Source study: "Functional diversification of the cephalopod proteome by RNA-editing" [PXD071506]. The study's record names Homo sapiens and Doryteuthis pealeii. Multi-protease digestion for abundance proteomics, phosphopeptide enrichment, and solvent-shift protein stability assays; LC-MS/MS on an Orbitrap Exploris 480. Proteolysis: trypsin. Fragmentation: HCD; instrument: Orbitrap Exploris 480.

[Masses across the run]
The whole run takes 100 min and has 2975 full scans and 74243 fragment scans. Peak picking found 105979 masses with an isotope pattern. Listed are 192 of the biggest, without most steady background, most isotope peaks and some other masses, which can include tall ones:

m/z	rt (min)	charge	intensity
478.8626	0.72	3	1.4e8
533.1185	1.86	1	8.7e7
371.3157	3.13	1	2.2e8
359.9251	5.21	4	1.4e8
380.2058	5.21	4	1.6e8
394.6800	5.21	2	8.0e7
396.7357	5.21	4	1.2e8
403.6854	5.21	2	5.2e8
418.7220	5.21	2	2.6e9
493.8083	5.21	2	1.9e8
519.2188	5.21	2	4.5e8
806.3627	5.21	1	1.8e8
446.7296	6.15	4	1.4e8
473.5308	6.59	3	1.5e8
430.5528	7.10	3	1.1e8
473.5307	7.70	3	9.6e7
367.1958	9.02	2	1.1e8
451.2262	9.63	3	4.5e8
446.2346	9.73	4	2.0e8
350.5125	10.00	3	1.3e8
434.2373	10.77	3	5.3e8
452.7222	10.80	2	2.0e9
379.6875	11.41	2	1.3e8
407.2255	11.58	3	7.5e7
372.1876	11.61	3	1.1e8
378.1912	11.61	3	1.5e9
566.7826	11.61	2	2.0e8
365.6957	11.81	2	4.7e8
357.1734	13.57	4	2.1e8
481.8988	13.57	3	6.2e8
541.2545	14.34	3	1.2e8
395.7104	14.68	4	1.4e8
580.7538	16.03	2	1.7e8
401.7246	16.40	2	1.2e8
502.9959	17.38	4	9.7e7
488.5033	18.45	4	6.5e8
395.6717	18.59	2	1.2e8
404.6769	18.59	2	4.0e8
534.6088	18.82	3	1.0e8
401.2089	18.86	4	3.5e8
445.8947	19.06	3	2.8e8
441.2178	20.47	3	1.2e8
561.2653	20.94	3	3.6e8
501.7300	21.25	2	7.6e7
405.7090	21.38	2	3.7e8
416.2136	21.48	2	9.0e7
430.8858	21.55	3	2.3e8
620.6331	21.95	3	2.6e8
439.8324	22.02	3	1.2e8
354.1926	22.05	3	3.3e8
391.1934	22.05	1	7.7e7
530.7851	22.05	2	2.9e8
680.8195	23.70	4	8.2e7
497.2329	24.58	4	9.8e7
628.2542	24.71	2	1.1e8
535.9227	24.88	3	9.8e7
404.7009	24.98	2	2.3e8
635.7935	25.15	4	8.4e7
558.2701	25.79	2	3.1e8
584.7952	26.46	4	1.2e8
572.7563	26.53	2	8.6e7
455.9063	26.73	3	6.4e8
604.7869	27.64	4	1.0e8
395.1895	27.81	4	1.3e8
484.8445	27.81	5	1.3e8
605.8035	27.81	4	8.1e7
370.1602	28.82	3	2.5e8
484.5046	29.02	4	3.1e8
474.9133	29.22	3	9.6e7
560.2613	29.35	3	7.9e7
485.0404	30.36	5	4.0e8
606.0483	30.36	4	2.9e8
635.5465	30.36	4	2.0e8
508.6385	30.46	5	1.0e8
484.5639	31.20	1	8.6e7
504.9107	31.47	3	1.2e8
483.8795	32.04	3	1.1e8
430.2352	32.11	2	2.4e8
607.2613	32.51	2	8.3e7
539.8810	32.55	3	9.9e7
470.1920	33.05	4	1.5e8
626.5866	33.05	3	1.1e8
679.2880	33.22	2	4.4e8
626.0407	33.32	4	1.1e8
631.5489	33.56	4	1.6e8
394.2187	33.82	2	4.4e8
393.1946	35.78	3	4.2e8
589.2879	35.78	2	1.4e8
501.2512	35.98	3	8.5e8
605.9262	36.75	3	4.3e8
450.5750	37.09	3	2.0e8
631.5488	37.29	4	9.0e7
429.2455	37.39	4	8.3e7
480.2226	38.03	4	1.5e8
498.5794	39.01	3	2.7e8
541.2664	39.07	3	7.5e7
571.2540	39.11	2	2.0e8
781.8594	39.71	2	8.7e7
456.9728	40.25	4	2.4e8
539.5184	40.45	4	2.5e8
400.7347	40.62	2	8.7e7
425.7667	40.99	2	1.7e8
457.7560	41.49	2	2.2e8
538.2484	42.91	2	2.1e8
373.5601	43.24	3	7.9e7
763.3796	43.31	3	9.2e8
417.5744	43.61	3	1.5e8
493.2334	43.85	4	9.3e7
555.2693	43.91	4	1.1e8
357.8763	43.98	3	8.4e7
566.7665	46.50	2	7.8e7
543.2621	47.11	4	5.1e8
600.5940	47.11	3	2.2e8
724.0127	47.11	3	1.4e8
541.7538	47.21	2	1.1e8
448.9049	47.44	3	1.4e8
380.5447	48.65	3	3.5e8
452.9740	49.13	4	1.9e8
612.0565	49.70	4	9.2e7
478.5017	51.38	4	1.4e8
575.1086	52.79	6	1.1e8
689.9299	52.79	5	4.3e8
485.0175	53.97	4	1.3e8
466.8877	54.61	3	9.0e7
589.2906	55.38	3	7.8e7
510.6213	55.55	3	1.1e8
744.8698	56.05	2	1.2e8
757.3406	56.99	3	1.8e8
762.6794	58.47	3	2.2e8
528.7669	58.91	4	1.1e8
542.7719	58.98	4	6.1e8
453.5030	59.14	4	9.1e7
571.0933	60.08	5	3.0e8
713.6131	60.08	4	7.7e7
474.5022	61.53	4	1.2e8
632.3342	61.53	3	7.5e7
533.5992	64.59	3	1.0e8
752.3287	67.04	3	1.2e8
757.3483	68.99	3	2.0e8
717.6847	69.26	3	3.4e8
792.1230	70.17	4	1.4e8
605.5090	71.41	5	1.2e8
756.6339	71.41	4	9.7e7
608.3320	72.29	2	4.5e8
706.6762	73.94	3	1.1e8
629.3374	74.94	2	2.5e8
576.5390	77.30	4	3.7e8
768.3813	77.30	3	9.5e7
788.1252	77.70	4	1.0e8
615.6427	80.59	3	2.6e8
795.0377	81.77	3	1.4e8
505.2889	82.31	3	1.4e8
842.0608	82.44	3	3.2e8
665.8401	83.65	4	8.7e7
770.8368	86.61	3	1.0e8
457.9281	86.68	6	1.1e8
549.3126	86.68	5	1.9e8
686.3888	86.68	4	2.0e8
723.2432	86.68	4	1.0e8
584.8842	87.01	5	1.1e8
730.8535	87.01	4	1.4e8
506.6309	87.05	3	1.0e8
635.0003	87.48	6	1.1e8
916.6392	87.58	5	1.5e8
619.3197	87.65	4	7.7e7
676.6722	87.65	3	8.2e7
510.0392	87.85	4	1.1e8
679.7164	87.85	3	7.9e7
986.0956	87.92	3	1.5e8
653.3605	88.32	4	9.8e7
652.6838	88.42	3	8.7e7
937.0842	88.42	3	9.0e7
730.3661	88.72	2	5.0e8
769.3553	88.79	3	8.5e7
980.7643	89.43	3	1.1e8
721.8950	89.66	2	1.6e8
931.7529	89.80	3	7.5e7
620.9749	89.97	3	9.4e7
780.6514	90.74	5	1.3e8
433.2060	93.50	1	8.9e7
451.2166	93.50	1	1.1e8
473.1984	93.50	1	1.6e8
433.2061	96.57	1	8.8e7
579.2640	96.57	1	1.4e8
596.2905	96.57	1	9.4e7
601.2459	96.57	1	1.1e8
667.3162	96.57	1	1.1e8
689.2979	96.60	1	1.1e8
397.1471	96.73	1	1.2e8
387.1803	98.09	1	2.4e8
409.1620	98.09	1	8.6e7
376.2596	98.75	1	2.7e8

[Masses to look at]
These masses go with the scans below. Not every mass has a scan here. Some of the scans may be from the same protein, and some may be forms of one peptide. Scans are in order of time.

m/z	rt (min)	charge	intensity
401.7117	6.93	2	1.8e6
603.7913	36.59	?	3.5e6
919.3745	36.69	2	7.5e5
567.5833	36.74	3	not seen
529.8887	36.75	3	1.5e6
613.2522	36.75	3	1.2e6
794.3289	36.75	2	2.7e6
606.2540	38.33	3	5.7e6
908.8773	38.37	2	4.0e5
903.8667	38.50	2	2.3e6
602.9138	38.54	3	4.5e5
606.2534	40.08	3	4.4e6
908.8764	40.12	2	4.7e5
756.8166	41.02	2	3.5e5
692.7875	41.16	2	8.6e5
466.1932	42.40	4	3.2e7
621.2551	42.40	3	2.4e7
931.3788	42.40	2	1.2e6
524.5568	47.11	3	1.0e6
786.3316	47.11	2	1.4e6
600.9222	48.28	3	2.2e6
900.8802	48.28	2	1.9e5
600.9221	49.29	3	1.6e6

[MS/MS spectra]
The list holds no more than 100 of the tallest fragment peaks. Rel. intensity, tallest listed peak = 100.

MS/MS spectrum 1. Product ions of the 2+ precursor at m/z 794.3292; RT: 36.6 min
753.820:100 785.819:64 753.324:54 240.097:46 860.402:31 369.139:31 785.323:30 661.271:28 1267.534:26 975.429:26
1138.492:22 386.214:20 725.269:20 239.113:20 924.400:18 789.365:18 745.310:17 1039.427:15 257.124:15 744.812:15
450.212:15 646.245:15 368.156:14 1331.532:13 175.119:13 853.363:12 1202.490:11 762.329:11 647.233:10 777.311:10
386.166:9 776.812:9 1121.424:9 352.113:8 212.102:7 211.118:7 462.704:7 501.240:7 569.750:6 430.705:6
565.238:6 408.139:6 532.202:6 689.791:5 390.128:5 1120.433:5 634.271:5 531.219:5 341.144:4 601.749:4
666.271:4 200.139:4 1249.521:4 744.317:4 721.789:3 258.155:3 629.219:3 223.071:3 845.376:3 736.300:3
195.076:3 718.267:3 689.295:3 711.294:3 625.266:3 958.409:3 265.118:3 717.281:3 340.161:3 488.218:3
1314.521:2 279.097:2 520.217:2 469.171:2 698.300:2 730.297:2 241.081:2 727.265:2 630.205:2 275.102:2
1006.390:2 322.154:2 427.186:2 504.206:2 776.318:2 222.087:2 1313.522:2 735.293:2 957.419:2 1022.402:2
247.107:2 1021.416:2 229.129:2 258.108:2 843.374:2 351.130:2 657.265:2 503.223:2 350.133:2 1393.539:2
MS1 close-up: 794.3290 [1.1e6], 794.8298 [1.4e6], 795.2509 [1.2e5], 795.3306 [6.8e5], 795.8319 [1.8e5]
Putative IDs:
- QQEYDAKC(+57.02)DQM(+15.99)R (firm)
Peak assignments: 175.119 is y1, 200.139 is int(AK), 229.129 is a2, 239.113 is b2-H2O, 240.097 is b2-NH3, 257.124 is b2, 258.108 is int(QE), 258.155 is y2-CH4SO, 279.097 is int(YD), 322.154 is y2, 350.133 is int(YDA), 368.156 is b3-H2O, 369.139 is b3-NH3, 386.166 is b3, 386.214 is y3-CH4SO, 390.128 is int(EYD-H2O), 408.139 is int(EYD), 427.186 is y6++, 430.705 is y7-CH4SO++, 450.212 is y3, 462.704 is y7++, 488.218 is y8-CH4SO++, 501.240 is y4-CH4SO, 520.217 is y8++, 531.219 is b4-H2O, 532.202 is b4-NH3, 565.238 is y4, 569.750 is y9-CH4SO++, 601.749 is y9++, 634.271 is y10-CH4SO++, 646.245 is b5-H2O, 647.233 is b5-NH3, 657.265 is y10-H2O++, 661.271 is y5-CH4SO, 666.271 is y10++, 698.300 is y11-CH4SO++, 717.281 is b6-H2O, 718.267 is b6-NH3, 721.789 is y11-NH3++, 725.269 is y5, 730.297 is y11++, 735.293 is b6, 762.329 is precursor-CH4SO++, 785.323 is precursor-H2O++, 785.819 is precursor-NH3++, 789.365 is y6-CH4SO, 845.376 is b7-H2O, 853.363 is y6, 860.402 is y7-CH4SO, 924.400 is y7, 975.429 is y8-CH4SO, 1006.390 is b8-NH3, 1021.416 is y8-H2O, 1022.402 is y8-NH3, 1039.427 is y8, 1120.433 is b9-H2O, 1121.424 is b9-NH3, 1138.492 is y9-CH4SO, 1202.490 is y9, 1267.534 is y10-CH4SO, 1313.522 is y10-H2O, 1314.521 is y10-H2O isotope, 1331.532 is y10

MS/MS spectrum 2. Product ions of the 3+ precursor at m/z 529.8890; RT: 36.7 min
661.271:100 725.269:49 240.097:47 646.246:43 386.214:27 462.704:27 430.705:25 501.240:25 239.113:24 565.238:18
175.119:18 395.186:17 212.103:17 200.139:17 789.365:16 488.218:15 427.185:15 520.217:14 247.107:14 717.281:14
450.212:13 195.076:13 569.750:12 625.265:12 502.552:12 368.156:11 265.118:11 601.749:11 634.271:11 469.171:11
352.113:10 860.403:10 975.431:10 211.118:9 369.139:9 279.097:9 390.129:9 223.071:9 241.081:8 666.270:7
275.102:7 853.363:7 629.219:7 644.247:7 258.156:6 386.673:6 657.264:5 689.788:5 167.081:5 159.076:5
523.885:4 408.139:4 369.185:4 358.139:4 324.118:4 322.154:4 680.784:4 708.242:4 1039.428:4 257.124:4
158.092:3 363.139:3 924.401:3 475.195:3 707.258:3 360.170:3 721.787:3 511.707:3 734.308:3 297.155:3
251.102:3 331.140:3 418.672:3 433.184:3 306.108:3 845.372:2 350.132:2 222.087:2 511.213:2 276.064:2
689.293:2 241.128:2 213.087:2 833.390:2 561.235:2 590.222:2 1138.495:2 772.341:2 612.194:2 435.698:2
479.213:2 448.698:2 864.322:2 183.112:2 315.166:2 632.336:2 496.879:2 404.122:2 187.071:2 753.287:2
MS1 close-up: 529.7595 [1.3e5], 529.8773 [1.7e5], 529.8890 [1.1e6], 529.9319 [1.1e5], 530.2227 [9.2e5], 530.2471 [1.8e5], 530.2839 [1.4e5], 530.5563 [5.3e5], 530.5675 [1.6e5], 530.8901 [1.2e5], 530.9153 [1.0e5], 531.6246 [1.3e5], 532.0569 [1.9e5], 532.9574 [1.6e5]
Same neutral mass as scan 1, in a different charge state and at about the same time. Shared peaks include that scan's y6, y6++, y7, y7++, y8, y8++, y9++ and y10++.
Putative IDs:
- QQEYDAKC(+57.02)DQM(+15.99)R (firm)
Peak assignments: 158.092 is y1-NH3, 159.076 is int(DA-CO), 175.119 is y1, 187.071 is int(DA), 200.139 is int(AK), 239.113 is b2-H2O, 240.097 is b2-NH3, 251.102 is int(YD-CO), 257.124 is b2, 258.156 is y2-CH4SO, 276.064 is int(C(+57.02)D), 279.097 is int(YD), 315.166 is int(DAK), 322.154 is y2, 331.140 is y5-CH4SO++, 350.132 is int(YDA), 360.170 is int(AKC(+57.02)), 363.139 is y5++, 368.156 is b3-H2O, 369.139 is b3-NH3, 386.214 is y3-CH4SO, 390.129 is int(EYD-H2O), 395.186 is y6-CH4SO++, 404.122 is int(C(+57.02)DQ), 408.139 is int(EYD), 418.672 is y6-NH3++, 427.185 is y6++, 430.705 is y7-CH4SO++, 433.184 is y3-NH3, 450.212 is y3, 462.704 is y7++, 475.195 is int(DAKC(+57.02)), 488.218 is y8-CH4SO++, 501.240 is y4-CH4SO, 511.213 is y8-H2O++, 511.707 is y8-NH3++, 520.217 is y8++, 523.885 is precursor-H2O+++, 565.238 is y4, 569.750 is y9-CH4SO++, 601.749 is y9++, 634.271 is y10-CH4SO++, 646.246 is b5-H2O, 657.264 is y10-H2O++, 661.271 is y5-CH4SO, 666.270 is y10++, 707.258 is y5-H2O, 708.242 is y5-NH3, 717.281 is b6-H2O, 721.787 is y11-NH3++, 725.269 is y5, 789.365 is y6-CH4SO, 845.372 is b7-H2O, 853.363 is y6, 860.403 is y7-CH4SO, 924.401 is y7, 975.431 is y8-CH4SO, 1039.428 is y8, 1138.495 is y9-CH4SO

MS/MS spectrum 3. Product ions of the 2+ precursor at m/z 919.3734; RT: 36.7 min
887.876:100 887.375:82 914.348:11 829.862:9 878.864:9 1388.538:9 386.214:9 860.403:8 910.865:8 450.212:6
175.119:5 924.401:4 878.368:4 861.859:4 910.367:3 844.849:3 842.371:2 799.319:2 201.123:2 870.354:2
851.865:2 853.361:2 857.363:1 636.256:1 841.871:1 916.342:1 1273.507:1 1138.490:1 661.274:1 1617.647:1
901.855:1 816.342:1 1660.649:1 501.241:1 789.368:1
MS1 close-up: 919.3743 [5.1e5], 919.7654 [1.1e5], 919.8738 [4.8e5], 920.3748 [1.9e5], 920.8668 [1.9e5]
Relative to scan 2, this peptide measures about 250.09 Da heavier. The peaks in common include that scan's y1, y3, y6 and y7.
Putative IDs:
- DIQQEYDAKC(+57.02)DQM(+15.99)R with a sodium ion in place of a proton (+21.982 Da); the site is not settled (good)
Peak assignments: 175.119 is y1, 201.123 is a2, 386.214 is y3-CH4SO, 450.212 is y3, 501.241 is y4-CH4SO, 636.256 is b5, 661.274 is y5-CH4SO, 789.368 is y6-CH4SO, 799.319 is b6, 829.862 is y13-CH4SO++, 853.361 is y6, 860.403 is y7-CH4SO, 861.859 is y13++, 887.375 is precursor-CH4SO++, 887.876 is precursor-CH4SO++ isotope, 910.367 is precursor-H2O++, 910.865 is precursor-NH3++, 914.348 is b7, 924.401 is y7, 1138.490 is y9-CH4SO, 1273.507 is b10, 1388.538 is b11

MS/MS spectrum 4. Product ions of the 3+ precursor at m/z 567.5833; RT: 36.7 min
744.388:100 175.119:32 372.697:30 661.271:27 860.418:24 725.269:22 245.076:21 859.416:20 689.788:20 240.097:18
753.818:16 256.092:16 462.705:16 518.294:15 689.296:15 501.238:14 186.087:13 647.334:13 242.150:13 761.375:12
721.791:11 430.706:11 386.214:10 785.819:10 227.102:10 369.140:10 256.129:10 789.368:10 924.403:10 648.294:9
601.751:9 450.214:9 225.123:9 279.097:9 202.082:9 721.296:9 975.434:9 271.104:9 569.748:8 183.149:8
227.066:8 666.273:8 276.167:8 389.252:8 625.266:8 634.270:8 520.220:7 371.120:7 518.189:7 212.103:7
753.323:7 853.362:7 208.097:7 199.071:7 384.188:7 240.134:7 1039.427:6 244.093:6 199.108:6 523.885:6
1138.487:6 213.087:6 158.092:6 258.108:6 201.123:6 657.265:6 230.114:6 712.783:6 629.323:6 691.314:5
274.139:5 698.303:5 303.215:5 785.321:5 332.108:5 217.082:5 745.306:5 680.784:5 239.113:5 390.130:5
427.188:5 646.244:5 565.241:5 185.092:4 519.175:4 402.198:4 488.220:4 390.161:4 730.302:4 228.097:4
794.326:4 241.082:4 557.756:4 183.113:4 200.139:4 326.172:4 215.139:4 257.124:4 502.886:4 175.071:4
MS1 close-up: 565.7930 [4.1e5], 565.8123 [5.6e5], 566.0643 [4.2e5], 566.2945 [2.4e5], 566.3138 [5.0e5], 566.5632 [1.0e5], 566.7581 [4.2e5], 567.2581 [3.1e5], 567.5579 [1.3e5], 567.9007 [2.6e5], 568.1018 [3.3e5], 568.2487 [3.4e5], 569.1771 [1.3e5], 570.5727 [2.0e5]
Compared with scan 2, this peptide measures about 113.08 Da heavier. The peaks in common include that scan's y6, y6++, y7, y7++, y8, y8++, y9++ and y10++.
Putative IDs:
- IQQEYDAKC(+57.02)DQM(+15.99)R (firm)
Peak assignments: 158.092 is y1-NH3, 175.119 is y1, 225.123 is b2-NH3, 242.150 is b2, 386.214 is y3-CH4SO, 427.188 is y6++, 430.706 is y7-CH4SO++, 450.214 is y3, 462.705 is y7++, 488.220 is y8-CH4SO++, 501.238 is y4-CH4SO, 520.220 is y8++, 565.241 is y4, 569.748 is y9-CH4SO++, 601.751 is y9++, 634.270 is y10-CH4SO++, 657.265 is y10-H2O++, 661.271 is y5-CH4SO, 666.273 is y10++, 698.303 is y11-CH4SO++, 721.296 is y11-H2O++, 721.791 is y11-NH3++, 725.269 is y5, 730.302 is y11++, 785.321 is y12-H2O++, 785.819 is y12-NH3++, 789.368 is y6-CH4SO, 794.326 is y12++, 853.362 is y6, 924.403 is y7, 975.434 is y8-CH4SO, 1039.427 is y8

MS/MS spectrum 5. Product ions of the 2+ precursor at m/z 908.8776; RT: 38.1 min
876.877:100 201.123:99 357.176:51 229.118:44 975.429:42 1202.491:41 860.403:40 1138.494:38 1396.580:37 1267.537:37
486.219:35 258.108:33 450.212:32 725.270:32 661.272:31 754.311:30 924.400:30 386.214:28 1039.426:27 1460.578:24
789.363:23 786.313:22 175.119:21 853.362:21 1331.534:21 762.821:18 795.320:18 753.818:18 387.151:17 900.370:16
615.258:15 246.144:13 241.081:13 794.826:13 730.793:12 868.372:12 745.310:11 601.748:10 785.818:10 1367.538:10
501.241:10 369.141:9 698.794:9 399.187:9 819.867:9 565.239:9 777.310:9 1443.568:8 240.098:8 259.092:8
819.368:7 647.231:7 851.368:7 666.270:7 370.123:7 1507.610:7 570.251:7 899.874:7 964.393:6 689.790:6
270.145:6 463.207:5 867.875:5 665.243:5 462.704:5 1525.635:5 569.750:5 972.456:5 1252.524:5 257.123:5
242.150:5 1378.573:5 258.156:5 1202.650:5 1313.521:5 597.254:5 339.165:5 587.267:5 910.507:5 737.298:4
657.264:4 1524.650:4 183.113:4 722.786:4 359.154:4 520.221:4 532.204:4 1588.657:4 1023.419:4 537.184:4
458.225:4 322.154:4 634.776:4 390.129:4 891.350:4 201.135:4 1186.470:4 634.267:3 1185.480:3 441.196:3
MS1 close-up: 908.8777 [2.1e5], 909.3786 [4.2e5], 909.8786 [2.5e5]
Against scan 3, this peptide measures about 20.99 Da lighter. Recurring here: scan 3's y1, y3, y6 and y7. Moved by the same mass, divided by the ion's charge: that scan's b5 to 615.258, b10 to 1252.524, b11 to 1367.538, y13++ to 851.368.
Putative IDs:
- DIQQ(+0.98)EYDAKC(+57.02)DQM(+15.99)R (firm)
Peak assignments: 175.119 is y1, 201.123 is a2, 229.118 is b2, 241.081 is int(Q(+0.98)E-H2O), 242.150 is int(IQ), 258.108 is int(QQ(+0.98)), 258.156 is y2-CH4SO, 259.092 is int(Q(+0.98)E), 322.154 is y2, 339.165 is b3-H2O, 357.176 is b3, 369.141 is int(QQ(+0.98)E-H2O), 386.214 is y3-CH4SO, 387.151 is int(QQ(+0.98)E), 450.212 is y3, 458.225 is a4, 462.704 is y7++, 463.207 is y7++ isotope, 486.219 is b4, 501.241 is y4-CH4SO, 520.221 is y8++, 537.184 is int(Q(+0.98)EYD), 565.239 is y4, 569.750 is y9-CH4SO++, 570.251 is y9-CH4SO++ isotope, 587.267 is a5, 597.254 is b5-H2O, 601.748 is y9++, 615.258 is b5, 634.267 is y10-CH4SO++, 657.264 is y10-H2O++, 661.272 is y5-CH4SO, 666.270 is y10++, 698.794 is y11-CH4SO++, 725.270 is y5, 730.793 is y11++, 762.821 is y12-CH4SO++, 785.818 is y12-H2O++, 786.313 is y12-NH3++, 789.363 is y6-CH4SO, 794.826 is y12++, 795.320 is y12++ isotope, 819.368 is y13-CH4SO++, 819.867 is y13-CH4SO++ isotope, 851.368 is y13++, 853.362 is y6, 860.403 is y7-CH4SO, 876.877 is precursor-CH4SO++, 899.874 is precursor-H2O++, 900.370 is precursor-NH3++, 924.400 is y7, 964.393 is b8, 975.429 is y8-CH4SO, 1039.426 is y8, 1138.494 is y9-CH4SO, 1202.491 is y9, 1252.524 is b10, 1267.537 is y10-CH4SO, 1313.521 is y10-H2O, 1331.534 is y10, 1367.538 is b11, 1396.580 is y11-CH4SO, 1460.578 is y11

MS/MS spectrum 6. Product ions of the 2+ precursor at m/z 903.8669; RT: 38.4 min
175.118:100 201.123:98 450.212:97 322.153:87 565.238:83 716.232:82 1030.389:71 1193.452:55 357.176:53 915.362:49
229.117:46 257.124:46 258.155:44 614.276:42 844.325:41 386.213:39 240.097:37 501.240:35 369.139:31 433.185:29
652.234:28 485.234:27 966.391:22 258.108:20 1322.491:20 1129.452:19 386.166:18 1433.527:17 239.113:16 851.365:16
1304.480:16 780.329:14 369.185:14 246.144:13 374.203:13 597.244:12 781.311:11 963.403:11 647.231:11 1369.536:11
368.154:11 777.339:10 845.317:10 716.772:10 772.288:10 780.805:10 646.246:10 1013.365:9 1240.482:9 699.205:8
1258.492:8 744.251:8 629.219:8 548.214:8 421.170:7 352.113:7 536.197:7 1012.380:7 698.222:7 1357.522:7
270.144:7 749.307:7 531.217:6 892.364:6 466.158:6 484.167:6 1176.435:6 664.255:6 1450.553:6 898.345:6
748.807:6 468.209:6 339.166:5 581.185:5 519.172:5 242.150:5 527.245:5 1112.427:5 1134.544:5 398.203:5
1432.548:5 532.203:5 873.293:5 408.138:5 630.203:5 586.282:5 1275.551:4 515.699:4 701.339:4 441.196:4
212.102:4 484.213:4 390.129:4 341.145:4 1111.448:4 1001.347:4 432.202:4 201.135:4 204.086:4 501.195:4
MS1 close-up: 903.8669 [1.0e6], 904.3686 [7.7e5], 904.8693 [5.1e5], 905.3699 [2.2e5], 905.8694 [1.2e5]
Against scan 5, this peptide measures about 10.02 Da lighter. Shared peaks include that scan's b2, b3, y1, y2, y3 and y4. Shifted by that mass: that scan's b11 to 1357.522, y11 to 1450.553.
Putative IDs:
- DIQQEYDAKC(+47.98)DQM(+15.99)R (good)
Peak assignments: 175.118 is y1, 201.123 is a2, 229.117 is b2, 240.097 is int(QE-H2O), 242.150 is int(IQ), 257.124 is int(QQ), 258.108 is int(QE), 258.155 is y2-CH4SO, 322.153 is y2, 339.166 is b3-H2O, 357.176 is b3, 368.154 is int(QQE-H2O), 386.166 is int(QQE), 386.213 is y3-CH4SO, 390.129 is int(EYD-H2O), 408.138 is int(EYD), 421.170 is int(QEY), 432.202 is y3-H2O, 433.185 is y3-NH3, 450.212 is y3, 466.158 is int(DAKC(+47.98)), 468.209 is b4-NH3, 485.234 is b4, 501.240 is y4-CH4SO, 515.699 is y8++, 536.197 is int(QEYD), 548.214 is y4-NH3, 565.238 is y4, 586.282 is a5, 597.244 is b5-NH3, 614.276 is b5, 652.234 is y5-CH4SO, 698.222 is y5-H2O, 699.205 is y5-NH3, 716.232 is y5, 716.772 is y11-H2O++, 777.339 is b6, 780.329 is y6-CH4SO, 780.805 is y12-H2O++, 781.311 is y12-H2O++ isotope, 844.325 is y6, 851.365 is y7-CH4SO, 892.364 is b7, 898.345 is y7-NH3, 915.362 is y7, 963.403 is b8, 966.391 is y8-CH4SO, 1012.380 is y8-H2O, 1013.365 is y8-NH3, 1030.389 is y8, 1129.452 is y9-CH4SO, 1176.435 is y9-NH3, 1193.452 is y9, 1258.492 is y10-CH4SO, 1304.480 is y10-H2O, 1322.491 is y10, 1357.522 is b11, 1432.548 is y11-H2O, 1433.527 is y11-NH3, 1450.553 is y11

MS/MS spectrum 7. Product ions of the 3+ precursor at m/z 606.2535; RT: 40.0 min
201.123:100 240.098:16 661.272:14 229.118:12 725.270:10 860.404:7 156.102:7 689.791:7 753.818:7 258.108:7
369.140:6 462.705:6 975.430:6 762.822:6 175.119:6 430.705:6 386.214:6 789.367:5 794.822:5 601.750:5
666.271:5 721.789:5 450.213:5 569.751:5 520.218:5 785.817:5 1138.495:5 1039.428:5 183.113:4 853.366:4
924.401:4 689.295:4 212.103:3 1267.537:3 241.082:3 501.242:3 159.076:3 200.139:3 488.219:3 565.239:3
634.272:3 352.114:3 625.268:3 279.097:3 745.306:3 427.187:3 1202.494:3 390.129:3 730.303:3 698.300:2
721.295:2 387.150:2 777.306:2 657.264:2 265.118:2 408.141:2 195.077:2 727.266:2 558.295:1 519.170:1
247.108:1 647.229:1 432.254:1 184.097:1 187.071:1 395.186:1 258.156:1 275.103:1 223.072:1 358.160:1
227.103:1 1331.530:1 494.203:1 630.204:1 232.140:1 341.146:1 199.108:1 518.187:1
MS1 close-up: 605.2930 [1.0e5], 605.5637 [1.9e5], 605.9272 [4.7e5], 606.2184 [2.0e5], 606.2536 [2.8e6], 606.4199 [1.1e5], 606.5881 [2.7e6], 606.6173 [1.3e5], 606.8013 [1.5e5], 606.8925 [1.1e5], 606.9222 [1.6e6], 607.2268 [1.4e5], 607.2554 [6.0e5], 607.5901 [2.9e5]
The same neutral mass as scan 5, in a different charge state, but 2 min later. A modification may sit on another residue here, which would move the fragments between the two sites. Recurring here: scan 5's y7++, y8, y8++, y9, y9++, y10, y10++ and y12++.
Putative IDs:
- DIQ(+0.98)QEYDAKC(+57.02)DQM(+15.99)R (firm)
Peak assignments: 159.076 is int(DA-CO), 175.119 is y1, 187.071 is int(DA), 200.139 is int(AK), 201.123 is a2, 229.118 is b2, 258.108 is int(Q(+0.98)Q), 258.156 is y2-CH4SO, 279.097 is int(YD), 358.160 is b3, 369.140 is int(Q(+0.98)QE-H2O), 386.214 is y3-CH4SO, 387.150 is int(Q(+0.98)QE), 390.129 is int(EYD-H2O), 395.186 is y6-CH4SO++, 408.141 is int(EYD), 427.187 is y6++, 430.705 is y7-CH4SO++, 450.213 is y3, 462.705 is y7++, 488.219 is y8-CH4SO++, 501.242 is y4-CH4SO, 520.218 is y8++, 565.239 is y4, 569.751 is y9-CH4SO++, 601.750 is y9++, 634.272 is y10-CH4SO++, 657.264 is y10-H2O++, 661.272 is y5-CH4SO, 666.271 is y10++, 698.300 is y11-CH4SO++, 721.295 is y11-H2O++, 721.789 is y11-NH3++, 725.270 is y5, 730.303 is y11++, 762.822 is y12-CH4SO++, 785.817 is y12-H2O++, 789.367 is y6-CH4SO, 794.822 is y12++, 853.366 is y6, 860.404 is y7-CH4SO, 924.401 is y7, 975.430 is y8-CH4SO, 1039.428 is y8, 1138.495 is y9-CH4SO, 1202.494 is y9, 1267.537 is y10-CH4SO, 1331.530 is y10

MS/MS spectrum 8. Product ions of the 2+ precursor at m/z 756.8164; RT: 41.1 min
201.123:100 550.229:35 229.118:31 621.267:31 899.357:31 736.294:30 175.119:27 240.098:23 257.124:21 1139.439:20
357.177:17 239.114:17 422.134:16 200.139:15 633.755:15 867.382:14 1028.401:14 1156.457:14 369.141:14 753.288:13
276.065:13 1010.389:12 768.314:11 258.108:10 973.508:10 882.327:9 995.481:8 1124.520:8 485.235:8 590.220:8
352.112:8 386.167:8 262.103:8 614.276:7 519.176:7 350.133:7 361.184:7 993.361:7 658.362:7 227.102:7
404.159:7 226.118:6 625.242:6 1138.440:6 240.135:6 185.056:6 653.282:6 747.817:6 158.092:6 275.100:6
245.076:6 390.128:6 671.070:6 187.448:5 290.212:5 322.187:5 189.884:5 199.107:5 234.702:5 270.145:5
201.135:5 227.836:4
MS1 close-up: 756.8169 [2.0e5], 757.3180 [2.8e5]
Compared with scan 6, the neutral mass is about 294.10 Da lighter. Recurring here: that scan's b2, b3, b4 and b5. Moved by the same mass: scan 6's y5 to 422.134 (y3 here), y6 to 550.229 (y4 here), y7 to 621.267 (y5 here), y8 to 736.294 (y6 here), y9 to 899.357 (y7 here).
Putative IDs:
- DIQQEYDAKC(+57.02)DQ (firm)
Peak assignments: 200.139 is int(AK), 201.123 is a2, 229.118 is b2, 240.098 is int(QE-H2O), 245.076 is y2-NH3, 257.124 is int(QQ), 258.108 is int(QE), 262.103 is y2, 276.065 is int(C(+57.02)D), 350.133 is int(YDA), 357.177 is b3, 386.167 is int(QQE), 404.159 is int(KC(+57.02)D), 422.134 is y3, 485.235 is b4, 550.229 is y4, 614.276 is b5, 621.267 is y5, 633.755 is y10-H2O++, 736.294 is y6, 747.817 is precursor-H2O++, 882.327 is y7-NH3, 899.357 is y7, 1010.389 is y8-H2O, 1028.401 is y8, 1138.440 is y9-H2O, 1139.439 is y9-NH3, 1156.457 is y9

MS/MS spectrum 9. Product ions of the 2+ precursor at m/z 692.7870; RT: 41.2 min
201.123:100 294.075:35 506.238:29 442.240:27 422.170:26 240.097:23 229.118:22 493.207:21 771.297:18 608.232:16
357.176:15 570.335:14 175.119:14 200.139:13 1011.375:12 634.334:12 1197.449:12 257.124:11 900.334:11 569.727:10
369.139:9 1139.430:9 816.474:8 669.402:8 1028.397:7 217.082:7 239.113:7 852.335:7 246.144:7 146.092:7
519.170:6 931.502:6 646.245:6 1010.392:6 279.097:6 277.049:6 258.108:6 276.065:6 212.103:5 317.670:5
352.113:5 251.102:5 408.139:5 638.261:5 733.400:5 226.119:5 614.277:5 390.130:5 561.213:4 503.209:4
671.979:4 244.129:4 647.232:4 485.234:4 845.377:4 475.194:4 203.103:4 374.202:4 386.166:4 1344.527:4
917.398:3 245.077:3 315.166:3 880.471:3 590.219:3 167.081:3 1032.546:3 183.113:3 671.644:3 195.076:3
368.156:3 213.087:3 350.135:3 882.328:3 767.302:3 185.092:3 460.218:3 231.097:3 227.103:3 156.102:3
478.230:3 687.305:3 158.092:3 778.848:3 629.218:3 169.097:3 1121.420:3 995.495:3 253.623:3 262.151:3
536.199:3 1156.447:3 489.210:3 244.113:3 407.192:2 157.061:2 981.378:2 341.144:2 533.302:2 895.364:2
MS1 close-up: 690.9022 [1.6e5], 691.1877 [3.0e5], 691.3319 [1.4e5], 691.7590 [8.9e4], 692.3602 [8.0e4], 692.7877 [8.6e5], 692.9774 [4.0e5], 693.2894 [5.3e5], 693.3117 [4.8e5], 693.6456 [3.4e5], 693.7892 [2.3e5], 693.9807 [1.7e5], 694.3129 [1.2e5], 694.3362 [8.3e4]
Compared with scan 8, the neutral mass is about 128.06 Da lighter. The peaks in common include that scan's b2, b3, b4 and b5. Shifted by that mass: that scan's y3 to 294.075 (y2 here), y4 to 422.170 (y3 here), y5 to 493.207 (y4 here), y6 to 608.232 (y5 here), y7 to 771.297 (y6 here).
Putative IDs:
- DIQQEYDAKC(+57.02)D (firm)
Peak assignments: 200.139 is int(AK), 201.123 is a2, 229.118 is b2, 240.097 is int(QE-H2O), 251.102 is int(YD-CO), 257.124 is int(QQ), 258.108 is int(QE), 276.065 is y2-H2O, 279.097 is int(YD), 294.075 is y2, 315.166 is int(DAK), 350.135 is int(YDA), 357.176 is b3, 368.156 is int(QQE-H2O), 386.166 is int(QQE), 390.130 is int(EYD-H2O), 408.139 is int(EYD), 422.170 is y3, 475.194 is y4-H2O, 478.230 is int(YDAK), 485.234 is b4, 493.207 is y4, 536.199 is int(QEYD), 569.727 is y9-H2O++, 590.219 is y5-H2O, 608.232 is y5, 614.277 is b5, 771.297 is y6, 882.328 is y7-H2O, 900.334 is y7, 1010.392 is y8-H2O, 1011.375 is y8-NH3, 1028.397 is y8, 1139.430 is y9-NH3, 1156.447 is y9

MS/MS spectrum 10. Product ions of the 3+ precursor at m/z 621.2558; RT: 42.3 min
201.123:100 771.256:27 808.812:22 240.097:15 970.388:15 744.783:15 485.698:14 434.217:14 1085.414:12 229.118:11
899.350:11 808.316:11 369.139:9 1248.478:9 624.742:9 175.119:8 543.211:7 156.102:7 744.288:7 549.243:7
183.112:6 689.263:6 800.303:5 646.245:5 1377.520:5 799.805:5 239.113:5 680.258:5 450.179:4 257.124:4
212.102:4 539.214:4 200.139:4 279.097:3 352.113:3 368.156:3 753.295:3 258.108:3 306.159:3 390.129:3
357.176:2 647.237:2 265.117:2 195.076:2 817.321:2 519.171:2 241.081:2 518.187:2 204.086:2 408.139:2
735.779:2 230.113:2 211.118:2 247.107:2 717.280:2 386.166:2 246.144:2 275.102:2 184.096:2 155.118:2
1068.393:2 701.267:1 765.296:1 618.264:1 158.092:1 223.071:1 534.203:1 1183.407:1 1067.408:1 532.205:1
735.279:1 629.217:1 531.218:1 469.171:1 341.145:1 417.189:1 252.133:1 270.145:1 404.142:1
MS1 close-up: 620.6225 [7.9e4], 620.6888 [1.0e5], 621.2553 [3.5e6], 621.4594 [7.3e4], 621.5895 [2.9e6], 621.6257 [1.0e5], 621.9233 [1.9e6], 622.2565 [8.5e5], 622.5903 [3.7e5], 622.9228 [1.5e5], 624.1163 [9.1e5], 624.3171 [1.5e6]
Against scan 8, the neutral mass is about 349.13 Da heavier. Recurring here: that scan's b2 and b3. Shifted by that mass: scan 8's y3 to 771.256 (y5 here), y4 to 899.350 (y6 here), y5 to 970.388 (y7 here), y6 to 1085.414 (y8 here), y7 to 1248.478 (y9 here).
Putative IDs:
- DIQQEYDAKC(+119.00)DQMR (good)
Peak assignments: 158.092 is y1-NH3, 175.119 is y1, 200.139 is int(AK), 201.123 is a2, 229.118 is b2, 230.113 is int(QE-CO), 240.097 is int(QE-H2O), 257.124 is int(QQ), 258.108 is int(QE), 279.097 is int(YD), 306.159 is y2, 357.176 is b3, 368.156 is int(QQE-H2O), 386.166 is int(QQE), 390.129 is int(EYD-H2O), 408.139 is int(EYD), 417.189 is y3-NH3, 434.217 is y3, 450.179 is y6++, 485.698 is y7++, 534.203 is y8-H2O++, 543.211 is y8++, 549.243 is y4, 624.742 is y9++, 680.258 is y10-H2O++, 689.263 is y10++, 744.288 is y11-H2O++, 744.783 is y11-NH3++, 753.295 is y11++, 771.256 is y5, 808.316 is y12-H2O++, 808.812 is y12-NH3++, 817.321 is y12++, 899.350 is y6, 970.388 is y7, 1067.408 is y8-H2O, 1068.393 is y8-NH3, 1085.414 is y8, 1248.478 is y9, 1377.520 is y10

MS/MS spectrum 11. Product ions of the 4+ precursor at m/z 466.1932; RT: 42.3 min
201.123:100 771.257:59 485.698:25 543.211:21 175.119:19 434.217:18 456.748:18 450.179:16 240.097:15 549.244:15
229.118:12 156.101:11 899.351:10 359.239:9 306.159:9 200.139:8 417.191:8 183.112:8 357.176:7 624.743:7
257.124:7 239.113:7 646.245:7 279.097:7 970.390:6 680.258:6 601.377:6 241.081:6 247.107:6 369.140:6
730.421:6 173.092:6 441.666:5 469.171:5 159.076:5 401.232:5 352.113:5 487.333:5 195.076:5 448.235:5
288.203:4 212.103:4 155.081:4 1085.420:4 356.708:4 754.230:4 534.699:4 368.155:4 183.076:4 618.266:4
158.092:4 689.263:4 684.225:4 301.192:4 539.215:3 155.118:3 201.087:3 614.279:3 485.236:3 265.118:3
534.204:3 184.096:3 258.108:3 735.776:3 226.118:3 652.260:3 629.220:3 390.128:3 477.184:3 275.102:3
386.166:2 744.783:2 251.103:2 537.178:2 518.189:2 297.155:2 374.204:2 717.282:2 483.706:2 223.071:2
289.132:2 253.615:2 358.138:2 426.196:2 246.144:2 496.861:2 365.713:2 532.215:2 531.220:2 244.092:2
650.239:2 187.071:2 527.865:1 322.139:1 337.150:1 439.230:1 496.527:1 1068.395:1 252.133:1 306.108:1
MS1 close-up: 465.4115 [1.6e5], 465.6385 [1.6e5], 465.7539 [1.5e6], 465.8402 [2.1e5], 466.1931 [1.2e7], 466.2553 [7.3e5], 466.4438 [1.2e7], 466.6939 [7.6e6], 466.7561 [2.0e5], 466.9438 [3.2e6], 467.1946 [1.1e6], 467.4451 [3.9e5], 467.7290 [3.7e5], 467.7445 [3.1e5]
The same neutral mass as scan 10, at another charge and at about the same time. Recurring here: that scan's y6, y6++, y7, y7++, y8, y8++, y9++ and y10++.
Putative IDs:
- DIQQEYDAKC(+119.00)DQMR (good)
Peak assignments: 158.092 is y1-NH3, 159.076 is int(DA-CO), 175.119 is y1, 187.071 is int(DA), 200.139 is int(AK), 201.123 is a2, 229.118 is b2, 240.097 is int(QE-H2O), 244.092 is int(DQ), 251.103 is int(YD-CO), 257.124 is int(QQ), 258.108 is int(QE), 279.097 is int(YD), 289.132 is y2-NH3, 306.159 is y2, 357.176 is b3, 368.155 is int(QQE-H2O), 386.166 is int(QQE), 417.191 is y3-NH3, 434.217 is y3, 441.666 is y6-NH3++, 450.179 is y6++, 477.184 is y7-NH3++, 485.236 is b4, 485.698 is y7++, 532.215 is y4-NH3, 534.204 is y8-H2O++, 534.699 is y8-NH3++, 537.178 is int(DAKC(+119.00)), 543.211 is y8++, 549.244 is y4, 614.279 is b5, 624.743 is y9++, 680.258 is y10-H2O++, 689.263 is y10++, 744.783 is y11-NH3++, 754.230 is y5-NH3, 771.257 is y5, 899.351 is y6, 970.390 is y7, 1068.395 is y8-NH3, 1085.420 is y8

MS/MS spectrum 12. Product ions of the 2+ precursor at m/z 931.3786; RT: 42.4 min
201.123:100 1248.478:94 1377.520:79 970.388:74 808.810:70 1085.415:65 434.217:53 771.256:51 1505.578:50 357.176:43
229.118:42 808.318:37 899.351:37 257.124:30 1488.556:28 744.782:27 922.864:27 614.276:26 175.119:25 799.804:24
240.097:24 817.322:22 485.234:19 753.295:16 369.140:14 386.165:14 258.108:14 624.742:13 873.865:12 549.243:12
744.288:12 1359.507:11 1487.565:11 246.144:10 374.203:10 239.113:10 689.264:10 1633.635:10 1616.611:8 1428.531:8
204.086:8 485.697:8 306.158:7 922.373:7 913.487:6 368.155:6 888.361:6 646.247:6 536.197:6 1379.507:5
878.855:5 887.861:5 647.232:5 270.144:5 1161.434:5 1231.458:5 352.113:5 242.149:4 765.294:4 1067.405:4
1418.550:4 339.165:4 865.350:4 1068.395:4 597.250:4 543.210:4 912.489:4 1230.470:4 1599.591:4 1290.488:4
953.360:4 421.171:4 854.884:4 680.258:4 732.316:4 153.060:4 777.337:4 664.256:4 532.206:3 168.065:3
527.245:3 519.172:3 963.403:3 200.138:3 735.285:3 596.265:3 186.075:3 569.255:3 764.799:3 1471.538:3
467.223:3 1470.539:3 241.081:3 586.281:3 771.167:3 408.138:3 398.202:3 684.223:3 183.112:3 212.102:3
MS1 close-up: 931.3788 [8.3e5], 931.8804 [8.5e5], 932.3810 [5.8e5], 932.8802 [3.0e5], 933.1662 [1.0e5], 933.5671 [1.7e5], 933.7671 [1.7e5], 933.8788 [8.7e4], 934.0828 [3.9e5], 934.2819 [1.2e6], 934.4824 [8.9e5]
Same neutral mass as scan 11, in a different charge state and at about the same time. Shared peaks include that scan's y5, y6, y7, y7++, y8, y8++, y9++ and y10++.
Putative IDs:
- DIQQEYDAKC(+119.00)DQMR (good)
Peak assignments: 175.119 is y1, 200.138 is int(AK), 201.123 is a2, 229.118 is b2, 240.097 is int(QE-H2O), 242.149 is int(IQ), 257.124 is int(QQ), 258.108 is int(QE), 306.158 is y2, 339.165 is b3-H2O, 357.176 is b3, 368.155 is int(QQE-H2O), 386.165 is int(QQE), 408.138 is int(EYD), 421.171 is int(QEY), 434.217 is y3, 467.223 is b4-H2O, 485.234 is b4, 485.697 is y7++, 536.197 is int(QEYD), 543.210 is y8++, 549.243 is y4, 586.281 is a5, 596.265 is b5-H2O, 597.250 is b5-NH3, 614.276 is b5, 624.742 is y9++, 680.258 is y10-H2O++, 689.264 is y10++, 744.288 is y11-H2O++, 744.782 is y11-NH3++, 753.295 is y11++, 771.256 is y5, 777.337 is b6, 808.318 is y12-H2O++, 808.810 is y12-NH3++, 817.322 is y12++, 865.350 is y13-NH3++, 873.865 is y13++, 899.351 is y6, 922.373 is precursor-H2O++, 922.864 is precursor-NH3++, 953.360 is y7-NH3, 963.403 is b8, 970.388 is y7, 1067.405 is y8-H2O, 1068.395 is y8-NH3, 1085.415 is y8, 1230.470 is y9-H2O, 1231.458 is y9-NH3, 1248.478 is y9, 1359.507 is y10-H2O, 1377.520 is y10, 1428.531 is b11, 1487.565 is y11-H2O, 1488.556 is y11-NH3, 1505.578 is y11, 1616.611 is y12-NH3, 1633.635 is y12

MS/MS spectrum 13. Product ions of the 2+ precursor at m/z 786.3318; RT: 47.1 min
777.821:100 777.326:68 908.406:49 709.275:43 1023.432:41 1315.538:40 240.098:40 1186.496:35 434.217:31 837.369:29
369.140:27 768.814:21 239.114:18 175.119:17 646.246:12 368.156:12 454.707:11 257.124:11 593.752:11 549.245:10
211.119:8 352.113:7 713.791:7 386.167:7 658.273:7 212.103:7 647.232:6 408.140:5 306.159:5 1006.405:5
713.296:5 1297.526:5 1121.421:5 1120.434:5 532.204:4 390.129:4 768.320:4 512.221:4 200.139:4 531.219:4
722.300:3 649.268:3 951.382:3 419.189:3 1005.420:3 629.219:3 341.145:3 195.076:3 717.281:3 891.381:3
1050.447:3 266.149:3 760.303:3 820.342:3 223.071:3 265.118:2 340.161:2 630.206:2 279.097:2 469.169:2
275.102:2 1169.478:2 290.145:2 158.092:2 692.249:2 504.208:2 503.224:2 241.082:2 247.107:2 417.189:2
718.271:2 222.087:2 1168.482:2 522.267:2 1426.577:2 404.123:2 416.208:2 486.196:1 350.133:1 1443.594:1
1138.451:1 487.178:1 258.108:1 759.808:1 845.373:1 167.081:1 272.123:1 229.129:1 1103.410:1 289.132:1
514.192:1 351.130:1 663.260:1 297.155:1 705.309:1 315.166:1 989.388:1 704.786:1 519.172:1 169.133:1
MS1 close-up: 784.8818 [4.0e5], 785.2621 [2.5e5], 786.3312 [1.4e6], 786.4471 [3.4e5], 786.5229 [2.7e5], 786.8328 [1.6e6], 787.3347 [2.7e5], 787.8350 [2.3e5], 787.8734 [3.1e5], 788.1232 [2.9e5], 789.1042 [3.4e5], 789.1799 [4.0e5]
Compared with scan 1, this peptide measures about 15.99 Da lighter. Shared peaks include that scan's b2, b3 and y1. Moved by the same mass: that scan's y2 to 306.159, y3 to 434.217, y4 to 549.245, y5 to 709.275, y6 to 837.369.
Putative IDs:
- QQEYDAKC(+57.02)DQMR (firm)
Peak assignments: 158.092 is y1-NH3, 175.119 is y1, 200.139 is int(AK), 229.129 is a2, 239.114 is b2-H2O, 240.098 is b2-NH3, 257.124 is b2, 258.108 is int(QE), 279.097 is int(YD), 289.132 is y2-NH3, 306.159 is y2, 315.166 is int(DAK), 350.133 is int(YDA), 368.156 is b3-H2O, 369.140 is b3-NH3, 386.167 is b3, 390.129 is int(EYD-H2O), 404.123 is int(C(+57.02)DQ), 408.140 is int(EYD), 416.208 is y3-H2O, 417.189 is y3-NH3, 419.189 is y6++, 434.217 is y3, 454.707 is y7++, 531.219 is b4-H2O, 532.204 is b4-NH3, 549.245 is y4, 593.752 is y9++, 646.246 is b5-H2O, 647.232 is b5-NH3, 649.268 is y10-H2O++, 658.273 is y10++, 692.249 is y5-NH3, 709.275 is y5, 713.296 is y11-H2O++, 713.791 is y11-NH3++, 717.281 is b6-H2O, 718.271 is b6-NH3, 722.300 is y11++, 777.326 is precursor-H2O++, 777.821 is precursor-NH3++, 820.342 is y6-NH3, 837.369 is y6, 845.373 is b7-H2O, 891.381 is y7-NH3, 908.406 is y7, 1120.434 is b9-H2O, 1121.421 is b9-NH3, 1138.451 is b9, 1168.482 is y9-H2O, 1169.478 is y9-NH3, 1186.496 is y9, 1297.526 is y10-H2O, 1315.538 is y10, 1426.577 is y11-NH3, 1443.594 is y11

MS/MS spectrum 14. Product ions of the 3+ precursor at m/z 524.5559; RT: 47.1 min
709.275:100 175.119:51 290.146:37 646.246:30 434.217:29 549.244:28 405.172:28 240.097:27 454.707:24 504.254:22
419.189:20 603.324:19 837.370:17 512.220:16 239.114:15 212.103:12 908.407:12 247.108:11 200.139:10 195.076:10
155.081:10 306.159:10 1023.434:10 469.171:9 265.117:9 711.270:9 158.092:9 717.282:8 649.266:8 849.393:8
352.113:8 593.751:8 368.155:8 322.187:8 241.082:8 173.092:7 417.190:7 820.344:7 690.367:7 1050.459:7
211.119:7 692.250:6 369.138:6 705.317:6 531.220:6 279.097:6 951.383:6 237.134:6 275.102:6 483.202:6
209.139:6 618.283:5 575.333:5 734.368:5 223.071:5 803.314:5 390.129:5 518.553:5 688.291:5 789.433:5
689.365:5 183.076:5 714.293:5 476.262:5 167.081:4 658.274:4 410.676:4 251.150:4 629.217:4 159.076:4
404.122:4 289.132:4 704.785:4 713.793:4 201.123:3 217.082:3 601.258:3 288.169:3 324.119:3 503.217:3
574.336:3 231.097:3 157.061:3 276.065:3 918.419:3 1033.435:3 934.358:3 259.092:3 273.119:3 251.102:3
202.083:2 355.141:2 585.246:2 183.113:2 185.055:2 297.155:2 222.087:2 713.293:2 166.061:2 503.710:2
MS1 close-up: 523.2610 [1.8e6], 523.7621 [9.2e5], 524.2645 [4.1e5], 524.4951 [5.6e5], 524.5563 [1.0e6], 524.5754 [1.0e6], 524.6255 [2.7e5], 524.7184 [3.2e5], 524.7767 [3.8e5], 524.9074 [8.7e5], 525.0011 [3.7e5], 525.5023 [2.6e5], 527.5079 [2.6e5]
The same neutral mass as scan 13, at another charge and at about the same time. The peaks in common include that scan's y4, y5, y6, y6++, y7, y7++, y9++ and y10++.
Putative IDs:
- QQEYDAKC(+57.02)DQMR (firm)
Peak assignments: 158.092 is y1-NH3, 175.119 is y1, 200.139 is int(AK), 239.114 is b2-H2O, 240.097 is b2-NH3, 251.102 is int(YD-CO), 276.065 is int(C(+57.02)D), 279.097 is int(YD), 289.132 is y2-NH3, 306.159 is y2, 355.141 is y5++, 368.155 is b3-H2O, 369.138 is b3-NH3, 404.122 is int(C(+57.02)DQ), 410.676 is y6-NH3++, 417.190 is y3-NH3, 419.189 is y6++, 434.217 is y3, 454.707 is y7++, 518.553 is precursor-H2O+++, 531.220 is b4-H2O, 549.244 is y4, 593.751 is y9++, 646.246 is b5-H2O, 649.266 is y10-H2O++, 658.274 is y10++, 692.250 is y5-NH3, 709.275 is y5, 713.293 is y11-H2O++, 713.793 is y11-NH3++, 714.293 is y11-NH3++ isotope, 717.282 is b6-H2O, 820.344 is y6-NH3, 837.370 is y6, 908.407 is y7

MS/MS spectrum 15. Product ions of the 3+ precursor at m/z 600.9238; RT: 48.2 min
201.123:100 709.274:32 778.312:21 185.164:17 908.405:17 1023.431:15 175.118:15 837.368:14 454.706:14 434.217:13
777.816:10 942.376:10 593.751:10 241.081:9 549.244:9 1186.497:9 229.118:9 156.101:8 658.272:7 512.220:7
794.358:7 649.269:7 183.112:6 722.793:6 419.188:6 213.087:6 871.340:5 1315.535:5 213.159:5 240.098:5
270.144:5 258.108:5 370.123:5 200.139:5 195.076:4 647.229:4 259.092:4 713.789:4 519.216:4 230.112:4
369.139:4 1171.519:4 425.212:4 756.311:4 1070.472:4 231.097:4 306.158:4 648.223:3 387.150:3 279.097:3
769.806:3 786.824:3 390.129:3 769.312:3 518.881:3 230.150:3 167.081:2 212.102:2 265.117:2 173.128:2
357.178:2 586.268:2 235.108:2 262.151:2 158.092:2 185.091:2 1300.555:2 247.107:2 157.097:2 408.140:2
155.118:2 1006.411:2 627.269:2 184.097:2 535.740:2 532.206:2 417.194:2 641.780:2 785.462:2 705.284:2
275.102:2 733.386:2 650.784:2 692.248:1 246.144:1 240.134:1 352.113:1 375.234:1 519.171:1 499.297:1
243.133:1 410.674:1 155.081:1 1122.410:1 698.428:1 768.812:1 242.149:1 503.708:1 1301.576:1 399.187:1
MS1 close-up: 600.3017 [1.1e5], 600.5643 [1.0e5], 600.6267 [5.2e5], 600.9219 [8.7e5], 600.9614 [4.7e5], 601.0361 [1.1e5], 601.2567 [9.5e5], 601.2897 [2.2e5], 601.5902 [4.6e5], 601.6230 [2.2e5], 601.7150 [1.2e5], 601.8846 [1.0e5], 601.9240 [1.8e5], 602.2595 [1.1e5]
Relative to scan 7, the neutral mass is about 15.99 Da lighter. Shared peaks include that scan's b2 and y1. Moved by the same mass, divided by the ion's charge: scan 7's y3 to 434.217, y4 to 549.244, y5 to 709.274, y6 to 837.368, y6++ to 419.188.
Putative IDs:
- DIQQ(+0.98)EYDAKC(+57.02)DQMR (firm)
Peak assignments: 158.092 is y1-NH3, 175.118 is y1, 200.139 is int(AK), 201.123 is a2, 229.118 is b2, 230.112 is int(QQ(+0.98)-CO), 231.097 is int(Q(+0.98)E-CO), 241.081 is int(Q(+0.98)E-H2O), 242.149 is int(IQ), 258.108 is int(QQ(+0.98)), 259.092 is int(Q(+0.98)E), 279.097 is int(YD), 306.158 is y2, 357.178 is b3, 369.139 is int(QQ(+0.98)E-H2O), 387.150 is int(QQ(+0.98)E), 390.129 is int(EYD-H2O), 408.140 is int(EYD), 410.674 is y6-NH3++, 417.194 is y3-NH3, 419.188 is y6++, 434.217 is y3, 454.706 is y7++, 503.708 is y8-NH3++, 512.220 is y8++, 549.244 is y4, 593.751 is y9++, 649.269 is y10-H2O++, 658.272 is y10++, 692.248 is y5-NH3, 709.274 is y5, 713.789 is y11-H2O++, 722.793 is y11++, 777.816 is y12-H2O++, 786.824 is y12++, 837.368 is y6, 908.405 is y7, 1006.411 is y8-NH3, 1023.431 is y8, 1186.497 is y9, 1315.535 is y10

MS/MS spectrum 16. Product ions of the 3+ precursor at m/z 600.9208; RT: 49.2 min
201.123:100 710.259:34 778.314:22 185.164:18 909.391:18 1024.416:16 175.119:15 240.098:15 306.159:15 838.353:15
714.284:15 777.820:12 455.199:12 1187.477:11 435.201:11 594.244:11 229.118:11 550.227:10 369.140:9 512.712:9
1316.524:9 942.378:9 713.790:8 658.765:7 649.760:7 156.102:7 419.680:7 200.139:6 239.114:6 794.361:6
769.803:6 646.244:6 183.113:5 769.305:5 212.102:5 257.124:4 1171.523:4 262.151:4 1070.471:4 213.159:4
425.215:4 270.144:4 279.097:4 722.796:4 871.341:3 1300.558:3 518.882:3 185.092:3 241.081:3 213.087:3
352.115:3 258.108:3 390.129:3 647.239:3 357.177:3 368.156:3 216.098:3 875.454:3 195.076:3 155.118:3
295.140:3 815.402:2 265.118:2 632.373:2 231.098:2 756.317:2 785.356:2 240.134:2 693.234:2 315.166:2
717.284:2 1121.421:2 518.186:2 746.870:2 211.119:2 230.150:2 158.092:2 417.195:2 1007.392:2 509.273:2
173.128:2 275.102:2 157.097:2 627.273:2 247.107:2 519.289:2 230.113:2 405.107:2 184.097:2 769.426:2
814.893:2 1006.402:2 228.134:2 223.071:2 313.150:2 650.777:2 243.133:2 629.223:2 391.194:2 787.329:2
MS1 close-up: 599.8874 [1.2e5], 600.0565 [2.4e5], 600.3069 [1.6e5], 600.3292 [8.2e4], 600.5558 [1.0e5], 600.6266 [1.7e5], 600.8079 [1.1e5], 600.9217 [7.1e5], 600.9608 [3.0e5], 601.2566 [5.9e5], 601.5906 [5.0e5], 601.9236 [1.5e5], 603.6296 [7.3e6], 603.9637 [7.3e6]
The same precursor as scan 15. A modification may sit on another residue here, which would move the fragments between the two sites. Recurring here: that scan's b2, b3, y1, y2 and y11++.
Putative IDs:
- DIQQEYDAKC(+57.02)DQ(+0.98)MR (firm)
Peak assignments: 158.092 is y1-NH3, 175.119 is y1, 200.139 is int(AK), 201.123 is a2, 229.118 is b2, 230.113 is int(QE-CO), 240.098 is int(QE-H2O), 257.124 is int(QQ), 258.108 is int(QE), 279.097 is int(YD), 306.159 is y2, 315.166 is int(DAK), 357.177 is b3, 405.107 is int(C(+57.02)DQ(+0.98)), 419.680 is y6++, 435.201 is y3, 455.199 is y7++, 512.712 is y8++, 550.227 is y4, 594.244 is y9++, 649.760 is y10-H2O++, 658.765 is y10++, 693.234 is y5-NH3, 710.259 is y5, 713.790 is y11-H2O++, 714.284 is y11-NH3++, 722.796 is y11++, 777.820 is y12-H2O++, 778.314 is y12-NH3++, 838.353 is y6, 909.391 is y7, 1006.402 is y8-H2O, 1007.392 is y8-NH3, 1024.416 is y8, 1187.477 is y9, 1316.524 is y10

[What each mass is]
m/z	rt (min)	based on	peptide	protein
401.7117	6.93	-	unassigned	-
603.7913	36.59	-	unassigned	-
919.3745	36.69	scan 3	DIQQEYDAKC(+57.02)DQM(+15.99)R with a sodium ion in place of a proton (+21.982 Da); the site is not settled	70 kDa neurofilament protein (Q01241)
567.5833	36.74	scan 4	IQQEYDAKC(+57.02)DQM(+15.99)R	70 kDa neurofilament protein (Q01241)
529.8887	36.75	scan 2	QQEYDAKC(+57.02)DQM(+15.99)R	70 kDa neurofilament protein (Q01241)
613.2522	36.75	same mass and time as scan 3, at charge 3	DIQQEYDAKC(+57.02)DQM(+15.99)R with a sodium ion in place of a proton (+21.982 Da); the site is not settled	70 kDa neurofilament protein (Q01241)
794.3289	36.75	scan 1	QQEYDAKC(+57.02)DQM(+15.99)R	70 kDa neurofilament protein (Q01241)
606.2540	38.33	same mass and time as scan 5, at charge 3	DIQQ(+0.98)EYDAKC(+57.02)DQM(+15.99)R	70 kDa neurofilament protein (Q01241)
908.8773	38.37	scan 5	DIQQ(+0.98)EYDAKC(+57.02)DQM(+15.99)R	70 kDa neurofilament protein (Q01241)
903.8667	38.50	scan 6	DIQQEYDAKC(+47.98)DQM(+15.99)R	70 kDa neurofilament protein (Q01241)
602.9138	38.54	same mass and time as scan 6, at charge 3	DIQQEYDAKC(+47.98)DQM(+15.99)R	70 kDa neurofilament protein (Q01241)
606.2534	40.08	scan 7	DIQ(+0.98)QEYDAKC(+57.02)DQM(+15.99)R	70 kDa neurofilament protein (Q01241)
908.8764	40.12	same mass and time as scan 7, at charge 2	DIQ(+0.98)QEYDAKC(+57.02)DQM(+15.99)R	70 kDa neurofilament protein (Q01241)
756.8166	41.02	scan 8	DIQQEYDAKC(+57.02)DQ	70 kDa neurofilament protein (Q01241)
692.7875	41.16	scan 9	DIQQEYDAKC(+57.02)D	70 kDa neurofilament protein (Q01241)
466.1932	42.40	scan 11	DIQQEYDAKC(+119.00)DQMR	70 kDa neurofilament protein (Q01241)
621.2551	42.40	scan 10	DIQQEYDAKC(+119.00)DQMR	70 kDa neurofilament protein (Q01241)
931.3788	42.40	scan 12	DIQQEYDAKC(+119.00)DQMR	70 kDa neurofilament protein (Q01241)
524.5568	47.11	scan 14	QQEYDAKC(+57.02)DQMR	70 kDa neurofilament protein (Q01241)
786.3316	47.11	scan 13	QQEYDAKC(+57.02)DQMR	70 kDa neurofilament protein (Q01241)
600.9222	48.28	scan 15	DIQQ(+0.98)EYDAKC(+57.02)DQMR	70 kDa neurofilament protein (Q01241)
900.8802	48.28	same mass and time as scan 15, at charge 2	DIQQ(+0.98)EYDAKC(+57.02)DQMR	70 kDa neurofilament protein (Q01241)
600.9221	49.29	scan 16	DIQQEYDAKC(+57.02)DQ(+0.98)MR	70 kDa neurofilament protein (Q01241)

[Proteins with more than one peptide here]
- Scans 1, 2, 3, 4, 5, 6, 7, 8, 9, 10, 11, 12, 13, 14, 15 and 16: 5 peptides of 70 kDa neurofilament protein (Q01241, Doryteuthis pealeii). These scans cover residues 309-322 of its 615 residues.